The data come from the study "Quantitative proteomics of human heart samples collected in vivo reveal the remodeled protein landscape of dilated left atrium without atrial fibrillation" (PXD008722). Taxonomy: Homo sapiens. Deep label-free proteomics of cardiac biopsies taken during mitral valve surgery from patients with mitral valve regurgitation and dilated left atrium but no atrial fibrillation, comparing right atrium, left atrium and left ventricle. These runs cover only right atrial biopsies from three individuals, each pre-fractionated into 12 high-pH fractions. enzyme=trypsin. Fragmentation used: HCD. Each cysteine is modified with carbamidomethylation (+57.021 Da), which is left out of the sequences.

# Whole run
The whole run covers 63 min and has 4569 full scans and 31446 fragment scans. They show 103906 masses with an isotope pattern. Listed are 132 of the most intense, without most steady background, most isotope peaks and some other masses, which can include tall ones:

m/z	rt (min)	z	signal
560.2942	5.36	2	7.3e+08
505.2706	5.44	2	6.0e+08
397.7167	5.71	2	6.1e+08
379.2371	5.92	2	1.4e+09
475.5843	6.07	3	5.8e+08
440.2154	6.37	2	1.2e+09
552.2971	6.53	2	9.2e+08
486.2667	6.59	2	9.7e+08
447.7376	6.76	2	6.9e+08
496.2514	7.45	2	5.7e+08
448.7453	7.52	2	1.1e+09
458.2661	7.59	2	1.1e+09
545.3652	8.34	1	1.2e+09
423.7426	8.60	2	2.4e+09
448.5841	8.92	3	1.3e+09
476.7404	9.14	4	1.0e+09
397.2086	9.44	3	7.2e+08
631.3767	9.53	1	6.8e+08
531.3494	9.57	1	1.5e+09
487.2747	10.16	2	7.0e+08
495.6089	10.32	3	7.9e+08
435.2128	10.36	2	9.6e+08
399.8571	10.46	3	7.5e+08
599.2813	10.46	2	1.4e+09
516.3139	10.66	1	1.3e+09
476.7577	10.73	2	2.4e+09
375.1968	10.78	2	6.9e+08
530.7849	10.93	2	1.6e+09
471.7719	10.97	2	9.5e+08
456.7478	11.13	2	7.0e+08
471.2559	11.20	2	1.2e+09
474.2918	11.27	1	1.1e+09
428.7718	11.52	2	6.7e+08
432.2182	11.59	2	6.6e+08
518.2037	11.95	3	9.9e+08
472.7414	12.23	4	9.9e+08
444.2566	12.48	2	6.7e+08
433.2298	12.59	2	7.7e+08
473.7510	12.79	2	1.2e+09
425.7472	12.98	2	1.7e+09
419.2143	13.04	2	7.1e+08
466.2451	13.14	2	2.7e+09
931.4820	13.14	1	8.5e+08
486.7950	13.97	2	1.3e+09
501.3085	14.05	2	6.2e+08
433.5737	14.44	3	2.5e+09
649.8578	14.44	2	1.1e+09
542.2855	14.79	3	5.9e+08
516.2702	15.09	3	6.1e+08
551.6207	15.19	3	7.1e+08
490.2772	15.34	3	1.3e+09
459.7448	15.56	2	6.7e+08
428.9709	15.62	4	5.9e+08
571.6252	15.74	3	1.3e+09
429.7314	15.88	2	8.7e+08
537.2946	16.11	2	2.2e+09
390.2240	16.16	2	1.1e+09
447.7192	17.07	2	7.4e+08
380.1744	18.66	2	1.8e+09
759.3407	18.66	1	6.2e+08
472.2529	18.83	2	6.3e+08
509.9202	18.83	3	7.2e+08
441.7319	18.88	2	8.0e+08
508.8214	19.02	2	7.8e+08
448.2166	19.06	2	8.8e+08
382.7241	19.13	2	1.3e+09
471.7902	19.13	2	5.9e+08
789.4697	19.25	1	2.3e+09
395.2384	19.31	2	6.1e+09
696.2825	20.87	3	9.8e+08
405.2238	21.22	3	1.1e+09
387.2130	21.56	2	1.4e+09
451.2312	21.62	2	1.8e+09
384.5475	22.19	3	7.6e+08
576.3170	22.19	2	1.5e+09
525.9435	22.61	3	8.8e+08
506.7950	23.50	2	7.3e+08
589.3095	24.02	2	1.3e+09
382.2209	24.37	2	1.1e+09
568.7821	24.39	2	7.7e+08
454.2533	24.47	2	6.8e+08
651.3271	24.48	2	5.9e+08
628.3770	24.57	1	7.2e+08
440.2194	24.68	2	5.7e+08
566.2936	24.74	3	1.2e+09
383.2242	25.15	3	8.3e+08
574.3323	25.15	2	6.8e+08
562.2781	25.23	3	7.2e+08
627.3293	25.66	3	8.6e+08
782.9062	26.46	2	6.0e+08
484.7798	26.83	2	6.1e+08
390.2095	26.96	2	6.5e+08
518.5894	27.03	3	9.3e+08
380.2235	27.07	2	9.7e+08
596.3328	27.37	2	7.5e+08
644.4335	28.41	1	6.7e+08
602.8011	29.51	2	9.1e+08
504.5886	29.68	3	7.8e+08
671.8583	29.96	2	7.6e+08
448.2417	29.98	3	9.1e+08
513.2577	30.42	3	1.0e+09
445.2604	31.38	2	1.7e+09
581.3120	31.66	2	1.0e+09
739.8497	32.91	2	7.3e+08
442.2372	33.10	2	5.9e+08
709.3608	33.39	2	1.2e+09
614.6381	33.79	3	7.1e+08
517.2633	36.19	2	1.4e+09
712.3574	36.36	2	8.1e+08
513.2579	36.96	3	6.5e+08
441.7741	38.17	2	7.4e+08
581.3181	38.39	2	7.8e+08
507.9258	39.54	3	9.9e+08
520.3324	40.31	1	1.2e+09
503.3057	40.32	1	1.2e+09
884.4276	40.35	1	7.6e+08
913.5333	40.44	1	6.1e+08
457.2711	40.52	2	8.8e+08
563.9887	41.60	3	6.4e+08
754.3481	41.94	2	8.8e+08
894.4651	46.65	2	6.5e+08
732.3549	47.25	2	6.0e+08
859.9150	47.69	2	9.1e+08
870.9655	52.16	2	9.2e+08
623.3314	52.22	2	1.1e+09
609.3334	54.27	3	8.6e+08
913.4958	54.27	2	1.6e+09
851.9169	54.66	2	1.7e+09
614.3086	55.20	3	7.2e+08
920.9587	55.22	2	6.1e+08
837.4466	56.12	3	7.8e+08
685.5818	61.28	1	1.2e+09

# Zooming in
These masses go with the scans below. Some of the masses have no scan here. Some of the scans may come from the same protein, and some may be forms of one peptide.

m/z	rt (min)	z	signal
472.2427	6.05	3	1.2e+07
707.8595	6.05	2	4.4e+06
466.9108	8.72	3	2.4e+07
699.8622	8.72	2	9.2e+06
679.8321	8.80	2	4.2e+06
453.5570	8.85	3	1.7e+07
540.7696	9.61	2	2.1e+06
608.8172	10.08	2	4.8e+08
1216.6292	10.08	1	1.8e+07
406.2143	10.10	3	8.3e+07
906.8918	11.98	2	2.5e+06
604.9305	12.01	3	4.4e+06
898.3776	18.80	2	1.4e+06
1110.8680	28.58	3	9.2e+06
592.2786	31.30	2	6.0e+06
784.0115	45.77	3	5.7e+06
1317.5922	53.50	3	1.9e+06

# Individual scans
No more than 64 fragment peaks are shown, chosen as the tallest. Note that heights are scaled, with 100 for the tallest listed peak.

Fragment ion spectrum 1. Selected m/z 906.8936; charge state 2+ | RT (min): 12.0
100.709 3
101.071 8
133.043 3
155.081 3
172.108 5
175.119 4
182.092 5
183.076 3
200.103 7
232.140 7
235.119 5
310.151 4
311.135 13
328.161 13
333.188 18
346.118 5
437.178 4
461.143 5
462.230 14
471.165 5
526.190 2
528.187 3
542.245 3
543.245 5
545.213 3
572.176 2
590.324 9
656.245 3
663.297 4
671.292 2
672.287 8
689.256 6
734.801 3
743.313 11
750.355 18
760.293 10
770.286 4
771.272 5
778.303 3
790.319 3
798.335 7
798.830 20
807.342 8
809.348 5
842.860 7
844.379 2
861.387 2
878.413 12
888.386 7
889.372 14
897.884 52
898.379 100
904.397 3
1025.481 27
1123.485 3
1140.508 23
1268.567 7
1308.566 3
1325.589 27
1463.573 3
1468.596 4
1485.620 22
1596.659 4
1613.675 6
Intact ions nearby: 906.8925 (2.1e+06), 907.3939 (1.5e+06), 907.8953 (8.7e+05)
Interpreted peaks:
898.379,precursor-NH3(2+)
897.884,precursor-H2O(2+)
1025.481,y8
1325.589,y11
1140.508,y9
1485.620,y12
798.830,y13-NH3(2+)
750.355,y6
333.188,y3
462.230,y4
328.161,b3
311.135,b3-NH3
878.413,y7
743.313,y12(2+)
590.324,y5
101.071,a1
807.342,y13(2+)
842.860,y14(2+)
1268.567,y10
232.140,y2
798.335,y13-H2O(2+)
200.103,b2
1613.675,y13
346.118,int(QCG)
461.143,int(CGQD)
471.165,b4-NH3
172.108,a2
182.092,b2-H2O
771.272,b7-NH3
310.151,b3-H2O
663.297,y11(2+)
1596.659,y13-NH3
770.286,b7-H2O
175.119,y1
1468.596,y12-NH3
1308.566,y11-NH3
183.076,b2-NH3
656.245,b6-NH3
1123.485,y9-NH3
1463.573,b12-NH3
545.213,b5
133.043,C(cam) immonium
734.801,y12-NH3(2+)
528.187,b5-NH3
861.387,y7-NH3
Best match: QAQCGQDFQCKETGR (99%)

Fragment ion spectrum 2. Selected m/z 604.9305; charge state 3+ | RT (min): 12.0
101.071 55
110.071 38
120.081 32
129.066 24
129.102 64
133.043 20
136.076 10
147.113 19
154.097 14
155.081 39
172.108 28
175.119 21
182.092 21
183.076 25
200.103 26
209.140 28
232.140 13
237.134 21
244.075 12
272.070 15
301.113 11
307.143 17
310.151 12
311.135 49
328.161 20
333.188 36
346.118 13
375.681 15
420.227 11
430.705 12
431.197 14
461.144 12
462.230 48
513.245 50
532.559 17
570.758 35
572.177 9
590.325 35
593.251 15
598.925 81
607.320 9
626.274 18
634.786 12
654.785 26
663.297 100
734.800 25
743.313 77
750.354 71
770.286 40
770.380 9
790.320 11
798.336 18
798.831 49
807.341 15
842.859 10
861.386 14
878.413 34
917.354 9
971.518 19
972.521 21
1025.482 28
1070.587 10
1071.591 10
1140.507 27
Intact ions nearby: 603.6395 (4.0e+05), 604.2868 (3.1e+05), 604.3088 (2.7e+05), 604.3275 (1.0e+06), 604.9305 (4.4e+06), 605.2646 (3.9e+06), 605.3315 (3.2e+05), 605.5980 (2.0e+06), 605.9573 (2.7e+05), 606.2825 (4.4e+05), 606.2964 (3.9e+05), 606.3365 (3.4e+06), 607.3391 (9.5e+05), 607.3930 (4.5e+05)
Same neutral mass as scan 1, in a different charge state and at about the same time. Shared peaks include scan 1's y6, y7, y8, y9, y11(2+), y12(2+), y13(2+) and y14(2+).
Interpreted peaks:
663.297,y11(2+)
598.925,precursor-H2O(3+)
743.313,y12(2+)
750.354,y6
101.071,a1
513.245,y8(2+)
798.831,y13-NH3(2+)
311.135,b3-NH3
462.230,y4
770.286,b7-H2O
333.188,y3
590.325,y5
570.758,y9(2+)
878.413,y7
120.081,F immonium
172.108,a2
1025.482,y8
1140.507,y9
200.103,b2
654.785,y11-NH3(2+)
734.800,y12-NH3(2+)
183.076,b2-NH3
175.119,y1
182.092,b2-H2O
328.161,b3
133.043,C(cam) immonium
798.336,y13-H2O(2+)
626.274,y10-NH3(2+)
807.341,y13(2+)
375.681,y6(2+)
861.386,y7-NH3
431.197,y7-NH3(2+)
346.118,int(QCG)
232.140,y2
430.705,y7-H2O(2+)
634.786,y10(2+)
461.144,int(CGQD)
310.151,b3-H2O
301.113,int(GQD)
842.859,y14(2+)
917.354,b8-H2O
Best match: QAQCGQDFQCKETGR (99%)

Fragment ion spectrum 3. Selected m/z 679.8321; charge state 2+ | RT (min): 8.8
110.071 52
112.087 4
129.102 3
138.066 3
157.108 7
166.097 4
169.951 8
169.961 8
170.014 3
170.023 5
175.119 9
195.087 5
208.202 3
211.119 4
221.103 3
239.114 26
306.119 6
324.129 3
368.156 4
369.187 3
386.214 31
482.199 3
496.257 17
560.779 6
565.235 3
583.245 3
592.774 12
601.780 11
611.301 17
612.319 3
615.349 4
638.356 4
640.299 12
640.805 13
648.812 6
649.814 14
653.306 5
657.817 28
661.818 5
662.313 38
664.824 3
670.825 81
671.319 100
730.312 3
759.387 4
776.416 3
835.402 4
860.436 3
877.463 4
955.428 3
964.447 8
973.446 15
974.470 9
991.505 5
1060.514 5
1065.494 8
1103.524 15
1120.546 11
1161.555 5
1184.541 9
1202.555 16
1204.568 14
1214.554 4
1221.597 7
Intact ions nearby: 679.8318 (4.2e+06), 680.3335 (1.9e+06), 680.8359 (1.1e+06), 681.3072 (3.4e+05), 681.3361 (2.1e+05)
Interpreted peaks:
671.319,precursor-NH3(2+)
670.825,precursor-H2O(2+)
110.071,H immonium
386.214,y4
239.114,b2
496.257,y9(2+)
611.301,y11(2+)
973.446,b8
1103.524,y10-NH3
1204.568,y11-NH3
592.774,b11(2+)
1120.546,y10
175.119,y1
1184.541,b11
1221.597,y11
157.108,y1-H2O
560.779,y10(2+)
991.505,y9
368.156,b3
112.087,R-NH3 immonium
211.119,a2
759.387,y7-NH3
877.463,y8
369.187,y4-NH3
221.103,b2-H2O
612.319,y6-NH3
776.416,y7
955.428,b8-H2O
860.436,y8-NH3
583.245,b5
565.235,b5-H2O
482.199,b4
730.312,b6
Best match: HTENTFSRPGGR (99%)

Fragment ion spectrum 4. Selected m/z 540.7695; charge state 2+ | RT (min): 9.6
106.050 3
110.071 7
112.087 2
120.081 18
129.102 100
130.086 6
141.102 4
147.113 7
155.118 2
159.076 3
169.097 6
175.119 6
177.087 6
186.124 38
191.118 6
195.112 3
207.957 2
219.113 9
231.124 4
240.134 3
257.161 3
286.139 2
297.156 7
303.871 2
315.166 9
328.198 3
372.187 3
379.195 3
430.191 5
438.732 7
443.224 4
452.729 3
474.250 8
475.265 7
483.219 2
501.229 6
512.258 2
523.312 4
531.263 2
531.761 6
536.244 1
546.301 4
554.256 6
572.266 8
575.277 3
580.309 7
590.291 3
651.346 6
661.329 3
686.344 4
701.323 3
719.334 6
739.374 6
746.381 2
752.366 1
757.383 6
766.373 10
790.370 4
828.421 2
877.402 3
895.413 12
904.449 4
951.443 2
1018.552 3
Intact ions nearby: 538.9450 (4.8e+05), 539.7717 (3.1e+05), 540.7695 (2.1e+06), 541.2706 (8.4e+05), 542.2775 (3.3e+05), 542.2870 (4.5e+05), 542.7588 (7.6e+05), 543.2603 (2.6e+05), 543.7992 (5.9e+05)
Interpreted peaks:
186.124,b2
120.081,F immonium
895.413,y9
766.373,y8
315.166,b3
219.113,int(AF)
297.156,b3-H2O
580.309,y6
177.087,y2
531.761,precursor-H2O(2+)
169.097,b2-NH3
501.229,b5
757.383,b8
191.118,int(AF-CO)
651.346,y7
739.374,b8-H2O
430.191,b4
904.449,b9
686.344,b7
452.729,b9(2+)
106.050,y1
877.402,y9-H2O
257.161,int(AGK)
159.076,y2-H2O
372.187,int(DAGK)
328.198,int(AGKA)
379.195,b8(2+)
483.219,b5-H2O
512.258,y10(2+)
Best match: GKEDAGKAFAS (99%)

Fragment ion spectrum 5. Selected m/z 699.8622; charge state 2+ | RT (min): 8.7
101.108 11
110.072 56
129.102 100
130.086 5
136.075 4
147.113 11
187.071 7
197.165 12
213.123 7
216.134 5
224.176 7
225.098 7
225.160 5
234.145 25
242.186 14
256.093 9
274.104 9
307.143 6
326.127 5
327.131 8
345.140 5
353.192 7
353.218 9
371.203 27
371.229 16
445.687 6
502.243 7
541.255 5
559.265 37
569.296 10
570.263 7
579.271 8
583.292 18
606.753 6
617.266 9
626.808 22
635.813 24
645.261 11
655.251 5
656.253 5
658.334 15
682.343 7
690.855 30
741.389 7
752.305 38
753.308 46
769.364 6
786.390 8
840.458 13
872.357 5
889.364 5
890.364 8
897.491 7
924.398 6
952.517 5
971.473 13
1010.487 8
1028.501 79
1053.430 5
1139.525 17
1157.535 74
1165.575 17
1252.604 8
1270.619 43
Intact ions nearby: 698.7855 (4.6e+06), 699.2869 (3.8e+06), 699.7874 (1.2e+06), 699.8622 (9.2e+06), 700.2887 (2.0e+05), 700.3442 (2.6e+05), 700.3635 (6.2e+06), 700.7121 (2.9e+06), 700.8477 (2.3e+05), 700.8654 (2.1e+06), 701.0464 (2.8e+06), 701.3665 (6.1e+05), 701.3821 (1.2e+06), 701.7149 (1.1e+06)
Interpreted peaks:
129.102,y1-H2O
1157.535,y11
110.072,H immonium
1270.619,y12
559.265,y5
690.855,precursor-H2O(2+)
371.203,y3
234.145,y2
635.813,y12(2+)
626.808,b12(2+)
583.292,b11(2+)
1139.525,y11-H2O
1165.575,b11
371.229,b3
658.334,y6
242.186,b2
840.458,b8
971.473,y9
101.108,a1
147.113,y1
353.218,b3-H2O
1010.487,y10-H2O
1252.604,b12
786.390,y7
579.271,y11(2+)
224.176,b2-H2O
353.192,y3-H2O
570.263,y11-H2O(2+)
741.389,b7
502.243,y4
225.098,int(HS)
769.364,y7-NH3
130.086,y1-NH3
541.255,y5-H2O
216.134,y2-H2O
225.160,b2-NH3
326.127,int(GMH)
Best match: KLEGGQQVGMHSK (99%)
Apparently also in the isolation window: ADSAYHPSCTCK/2 at m/z 698.78, with b2 187.071, b3 274.104, y2 307.143, b4 345.140, b6 645.261, y5 655.251, y6 752.305, y7 889.364

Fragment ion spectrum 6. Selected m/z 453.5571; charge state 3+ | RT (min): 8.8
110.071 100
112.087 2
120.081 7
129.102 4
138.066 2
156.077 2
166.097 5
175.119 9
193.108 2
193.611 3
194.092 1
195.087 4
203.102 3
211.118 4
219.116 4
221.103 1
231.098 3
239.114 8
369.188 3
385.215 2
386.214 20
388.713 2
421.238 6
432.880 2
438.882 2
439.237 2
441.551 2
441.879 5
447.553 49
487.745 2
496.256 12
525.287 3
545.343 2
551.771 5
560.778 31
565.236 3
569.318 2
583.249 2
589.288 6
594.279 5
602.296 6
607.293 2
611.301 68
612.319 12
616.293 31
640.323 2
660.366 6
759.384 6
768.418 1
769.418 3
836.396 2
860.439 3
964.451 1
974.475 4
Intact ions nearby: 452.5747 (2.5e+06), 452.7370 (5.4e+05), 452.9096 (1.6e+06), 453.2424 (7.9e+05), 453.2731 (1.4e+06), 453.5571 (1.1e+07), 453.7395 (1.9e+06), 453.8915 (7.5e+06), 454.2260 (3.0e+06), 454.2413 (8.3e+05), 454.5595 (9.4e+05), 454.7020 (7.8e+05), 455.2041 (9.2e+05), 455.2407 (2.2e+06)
Same neutral mass as scan 3, at another charge and at about the same time. Shared peaks include scan 3's b2, b5, y1, y4, y9(2+), y10(2+) and y11(2+).
Interpreted peaks:
110.071,H immonium
611.301,y11(2+)
447.553,precursor-H2O(3+)
560.778,y10(2+)
386.214,y4
496.256,y9(2+)
612.319,y6-NH3
175.119,y1
239.114,b2
120.081,F immonium
602.296,y11-H2O(2+)
759.384,y7-NH3
551.771,y10-H2O(2+)
974.475,y9-NH3
211.118,a2
565.236,b5-H2O
231.098,int(TE)
369.188,y4-NH3
860.439,y8-NH3
525.287,y5-NH3
203.102,int(TE-CO)
193.611,y4(2+)
112.087,R-NH3 immonium
487.745,y9-NH3(2+)
439.237,y8(2+)
388.713,y7(2+)
583.249,b5
221.103,b2-H2O
Best match: HTENTFSRPGGR (99%)

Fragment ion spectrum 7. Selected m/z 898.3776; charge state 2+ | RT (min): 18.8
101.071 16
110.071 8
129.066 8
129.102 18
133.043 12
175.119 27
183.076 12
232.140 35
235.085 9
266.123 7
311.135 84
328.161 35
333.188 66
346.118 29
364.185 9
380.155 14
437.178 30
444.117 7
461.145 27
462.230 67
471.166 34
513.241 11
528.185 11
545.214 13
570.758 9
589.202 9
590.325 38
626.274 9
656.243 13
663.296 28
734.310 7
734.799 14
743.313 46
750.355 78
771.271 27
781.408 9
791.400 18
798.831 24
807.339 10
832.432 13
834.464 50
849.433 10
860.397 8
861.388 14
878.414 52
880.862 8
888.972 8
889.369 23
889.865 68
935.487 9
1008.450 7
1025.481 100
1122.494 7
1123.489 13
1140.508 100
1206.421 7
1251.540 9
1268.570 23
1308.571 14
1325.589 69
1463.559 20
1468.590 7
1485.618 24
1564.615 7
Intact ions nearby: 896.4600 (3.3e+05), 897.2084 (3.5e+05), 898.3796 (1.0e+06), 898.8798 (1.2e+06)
Relative to scan 2, this peptide measures about 17.03 Da lighter. Recurring here: that scan's y7, y8, y8(2+), y9, y9(2+), y11(2+), y12(2+) and y13(2+). Shifted by that mass: that scan's b2 to 183.076, b3 to 311.135.
Interpreted peaks:
1025.481,y8
1140.508,y9
311.135,b3
750.355,y6
1325.589,y11
889.865,precursor-NH3(2+)
462.230,y4
333.188,y3
878.414,y7
743.313,y12(2+)
590.325,y5
232.140,y2
471.166,b4
346.118,int(QCG)
663.296,y11(2+)
771.271,b7
175.119,y1
461.145,int(CGQD)
798.831,y13-NH3(2+)
1485.618,y12
889.369,precursor-H2O(2+)
1268.570,y10
1463.559,b12
101.071,Q immonium
734.799,y12-NH3(2+)
861.388,y7-NH3
1308.571,y11-NH3
1123.489,y9-NH3
656.243,b6
133.043,C(cam) immonium
183.076,b2
513.241,y8(2+)
528.185,b5
807.339,y13(2+)
1251.540,y10-NH3
626.274,y10-NH3(2+)
570.758,y9(2+)
860.397,y7-H2O
734.310,y12-H2O(2+)
1206.421,b10
1468.590,y12-NH3
1008.450,y8-NH3
1122.494,y9-H2O
1564.615,b13
Best match: [-17.0265]-QAQCGQDFQCKETGR (99%)

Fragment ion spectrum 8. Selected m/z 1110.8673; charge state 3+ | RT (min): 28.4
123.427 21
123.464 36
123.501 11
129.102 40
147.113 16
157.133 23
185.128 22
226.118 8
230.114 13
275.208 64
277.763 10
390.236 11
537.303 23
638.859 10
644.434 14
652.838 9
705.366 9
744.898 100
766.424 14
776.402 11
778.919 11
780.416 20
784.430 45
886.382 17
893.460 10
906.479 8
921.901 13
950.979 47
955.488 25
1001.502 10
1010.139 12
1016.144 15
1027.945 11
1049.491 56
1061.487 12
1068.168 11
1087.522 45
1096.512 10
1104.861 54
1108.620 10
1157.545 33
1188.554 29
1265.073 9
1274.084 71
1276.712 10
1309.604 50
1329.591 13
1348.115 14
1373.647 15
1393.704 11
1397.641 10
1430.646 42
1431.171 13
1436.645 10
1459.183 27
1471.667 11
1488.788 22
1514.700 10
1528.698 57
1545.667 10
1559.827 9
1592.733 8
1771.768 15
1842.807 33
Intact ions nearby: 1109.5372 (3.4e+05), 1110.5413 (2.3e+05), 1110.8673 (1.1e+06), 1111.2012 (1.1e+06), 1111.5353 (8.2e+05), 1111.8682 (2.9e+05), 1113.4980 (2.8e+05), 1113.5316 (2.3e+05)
Interpreted peaks: none
Best match: no peptide assigned

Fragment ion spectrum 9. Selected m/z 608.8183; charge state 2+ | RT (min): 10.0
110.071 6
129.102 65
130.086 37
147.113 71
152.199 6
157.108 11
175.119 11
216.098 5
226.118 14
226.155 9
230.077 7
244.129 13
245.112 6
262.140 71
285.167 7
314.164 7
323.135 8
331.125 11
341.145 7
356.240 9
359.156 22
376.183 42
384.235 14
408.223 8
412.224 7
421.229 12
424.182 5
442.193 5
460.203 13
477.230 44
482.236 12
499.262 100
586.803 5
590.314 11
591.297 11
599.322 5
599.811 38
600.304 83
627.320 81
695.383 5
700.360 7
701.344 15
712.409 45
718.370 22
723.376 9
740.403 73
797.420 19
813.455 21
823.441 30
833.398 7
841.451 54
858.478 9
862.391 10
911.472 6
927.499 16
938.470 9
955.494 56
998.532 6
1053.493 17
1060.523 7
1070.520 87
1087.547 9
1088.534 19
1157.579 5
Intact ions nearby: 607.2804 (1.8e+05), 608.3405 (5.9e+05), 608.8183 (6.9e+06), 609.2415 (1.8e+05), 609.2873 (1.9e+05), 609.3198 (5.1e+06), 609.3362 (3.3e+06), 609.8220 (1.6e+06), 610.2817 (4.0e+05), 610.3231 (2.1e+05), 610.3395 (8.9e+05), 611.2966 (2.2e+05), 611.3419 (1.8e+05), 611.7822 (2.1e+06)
Interpreted peaks:
499.262,b4
1070.520,b9
600.304,precursor-NH3(2+)
627.320,b5
740.403,b6
147.113,y1
262.140,y2
129.102,y1-H2O
955.494,b8
841.451,b7
712.409,a6
477.230,y4
376.183,y3
599.811,precursor-H2O(2+)
130.086,y1-NH3
823.441,b7-H2O
359.156,y3-NH3
718.370,y6
813.455,a7
1053.493,b9-NH3
927.499,a8
701.344,y6-NH3
384.235,b3
460.203,y4-NH3
244.129,y2-H2O
421.229,b7(2+)
482.236,b4-NH3
331.125,int(TND)
590.314,y5
356.240,a3
938.470,b8-NH3
723.376,b6-NH3
314.164,b5(2+)
285.167,b2
412.224,b7-H2O(2+)
1060.523,y9
833.398,y7
230.077,int(ND)
700.360,y6-H2O
245.112,y2-NH3
599.322,a5
216.098,int(TN)
Best match: RQVDQLTNDK (99%)

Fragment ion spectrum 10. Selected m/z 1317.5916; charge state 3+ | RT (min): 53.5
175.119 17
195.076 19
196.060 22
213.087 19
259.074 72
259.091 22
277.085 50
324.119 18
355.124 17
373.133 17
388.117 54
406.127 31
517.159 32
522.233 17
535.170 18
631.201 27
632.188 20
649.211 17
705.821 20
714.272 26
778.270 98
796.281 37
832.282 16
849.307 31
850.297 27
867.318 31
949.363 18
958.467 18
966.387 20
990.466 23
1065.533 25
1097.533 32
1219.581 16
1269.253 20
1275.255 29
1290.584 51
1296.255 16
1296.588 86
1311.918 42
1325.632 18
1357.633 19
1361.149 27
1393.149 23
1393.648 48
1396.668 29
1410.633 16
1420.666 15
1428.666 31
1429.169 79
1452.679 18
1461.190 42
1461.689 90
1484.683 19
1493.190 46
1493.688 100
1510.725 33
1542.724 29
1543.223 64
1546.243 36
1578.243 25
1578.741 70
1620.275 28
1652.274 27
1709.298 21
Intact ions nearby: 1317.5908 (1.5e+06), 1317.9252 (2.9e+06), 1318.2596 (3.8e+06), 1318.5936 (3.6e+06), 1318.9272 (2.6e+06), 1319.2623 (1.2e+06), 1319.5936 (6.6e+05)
Interpreted peaks:
1493.688,y25(2+) M+1
778.270,b6-H2O
1429.169,y24(2+) M+1
259.074,b2-H2O
1578.741,y27(2+) M+1
1543.223,y26(2+) M+1
388.117,b3-H2O
277.085,b2
1393.648,y23(2+) M+1
1493.190,y25(2+)
1311.918,precursor-NH3(3+)
796.281,b6
1097.533,y18(2+)
517.159,b4-H2O
406.127,b3
867.318,b7
1428.666,y24(2+)
849.307,b7-H2O
1542.724,y26(2+)
850.297,b7-NH3
631.201,b5-H2O
1578.243,y27(2+)
990.466,y16(2+)
1393.149,y23(2+)
259.091,int(EE)
632.188,b5-NH3
966.387,b8
705.821,y11(2+)
213.087,b2-CH4SO
1357.633,y22(2+)
1484.683,y25-NH3(2+)
535.170,b4
949.363,b8-NH3
175.119,y1
355.124,int(EEN-H2O)
373.133,int(EEN)
649.211,b5
1296.255,precursor-CH4SO(3+)
1410.633,y11
Best match: EM[+15.9949]EENFAVEAANYQDTIGRLQDEIQNM[+31.9898]KEEMAR (25%); alternatively EM[+15.9949]EENFAVEAANYQDTIGRLQDEIQNMKEEM[+31.9898]AR (15%)

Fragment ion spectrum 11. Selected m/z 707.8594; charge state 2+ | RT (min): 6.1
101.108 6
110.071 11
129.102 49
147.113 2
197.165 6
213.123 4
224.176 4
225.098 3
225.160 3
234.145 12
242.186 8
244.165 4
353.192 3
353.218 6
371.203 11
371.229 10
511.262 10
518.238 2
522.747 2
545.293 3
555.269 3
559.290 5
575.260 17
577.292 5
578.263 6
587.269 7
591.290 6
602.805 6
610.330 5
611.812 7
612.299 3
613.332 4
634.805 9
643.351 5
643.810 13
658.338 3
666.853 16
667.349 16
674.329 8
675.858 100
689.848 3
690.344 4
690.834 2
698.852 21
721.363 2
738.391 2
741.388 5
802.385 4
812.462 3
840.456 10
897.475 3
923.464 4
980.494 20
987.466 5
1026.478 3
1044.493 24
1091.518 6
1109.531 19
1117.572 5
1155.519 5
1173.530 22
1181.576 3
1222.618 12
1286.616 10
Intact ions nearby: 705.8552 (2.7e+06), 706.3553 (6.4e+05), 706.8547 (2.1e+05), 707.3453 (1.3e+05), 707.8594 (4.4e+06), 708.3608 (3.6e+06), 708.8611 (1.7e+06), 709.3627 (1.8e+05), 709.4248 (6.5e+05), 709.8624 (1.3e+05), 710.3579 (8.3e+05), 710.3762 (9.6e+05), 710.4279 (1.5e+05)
Against scan 5, the neutral mass is about 15.99 Da heavier. Shared peaks include that scan's b2, b3, b7, b8, y1, y2 and y3. Moved by the same mass, divided by the ion's charge: scan 5's b11 to 1181.576, b11(2+) to 591.290, b12(2+) to 634.805, y4 to 518.238, y5 to 575.260.
Interpreted peaks:
675.858,precursor-CH4SO(2+)
129.102,y1-H2O
1044.493,y10
1173.530,y11
698.852,precursor-H2O(2+)
980.494,y10-CH4SO
1109.531,y11-CH4SO
575.260,y5
643.810,y12(2+)
234.145,y2
1222.618,y12-CH4SO
110.071,H immonium
371.203,y3
371.229,b3
840.456,b8
511.262,y5-CH4SO
1286.616,y12
634.805,b12(2+)
242.186,b2
674.329,y6
611.812,y12-CH4SO(2+)
587.269,y11(2+)
353.218,b3-H2O
101.108,a1
578.263,y11-H2O(2+)
591.290,b11(2+)
610.330,y6-CH4SO
1155.519,y11-H2O
1117.572,b11-CH4SO
987.466,y9
741.388,b7
224.176,b2-H2O
613.332,b6
923.464,y9-CH4SO
802.385,y7
353.192,y3-H2O
1181.576,b11
812.462,a8
897.475,b9
225.160,b2-NH3
225.098,int(HS)
1026.478,y10-H2O
555.269,y11-CH4SO(2+)
518.238,y4
147.113,y1
522.747,y10(2+)
738.391,y7-CH4SO
Best match: KLEGGQQVGM[+15.9949]HSK (99%)

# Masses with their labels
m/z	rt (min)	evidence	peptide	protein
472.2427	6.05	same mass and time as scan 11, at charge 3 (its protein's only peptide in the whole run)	KLEGGQQVGM[+15.9949]HSK	NEK9 (rests on one peptide)
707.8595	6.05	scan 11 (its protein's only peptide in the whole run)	KLEGGQQVGM[+15.9949]HSK	NEK9 (rests on one peptide)
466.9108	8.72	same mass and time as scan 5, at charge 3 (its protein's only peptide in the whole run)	KLEGGQQVGMHSK	NEK9 (rests on one peptide)
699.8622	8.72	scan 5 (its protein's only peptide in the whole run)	KLEGGQQVGMHSK	NEK9 (rests on one peptide)
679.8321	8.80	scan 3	HTENTFSRPGGR	CALD1
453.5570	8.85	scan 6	HTENTFSRPGGR	CALD1
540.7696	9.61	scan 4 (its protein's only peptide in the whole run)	GKEDAGKAFAS	RER1 (rests on one peptide)
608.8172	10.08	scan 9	RQVDQLTNDK	VIM
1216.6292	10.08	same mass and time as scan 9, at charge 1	RQVDQLTNDK	VIM
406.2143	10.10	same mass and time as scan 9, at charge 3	RQVDQLTNDK	VIM
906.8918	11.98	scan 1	QAQCGQDFQCKETGR	C8A
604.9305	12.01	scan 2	QAQCGQDFQCKETGR	C8A
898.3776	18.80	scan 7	[-17.0265]-QAQCGQDFQCKETGR	C8A
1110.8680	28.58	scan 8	unassigned	-
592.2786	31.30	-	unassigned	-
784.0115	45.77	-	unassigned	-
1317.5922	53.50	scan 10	EM[+15.9949]EENFAVEAANYQDTIGRLQDEIQNM[+31.9898]KEEMAR (only a guess)	VIM, if the peptide is right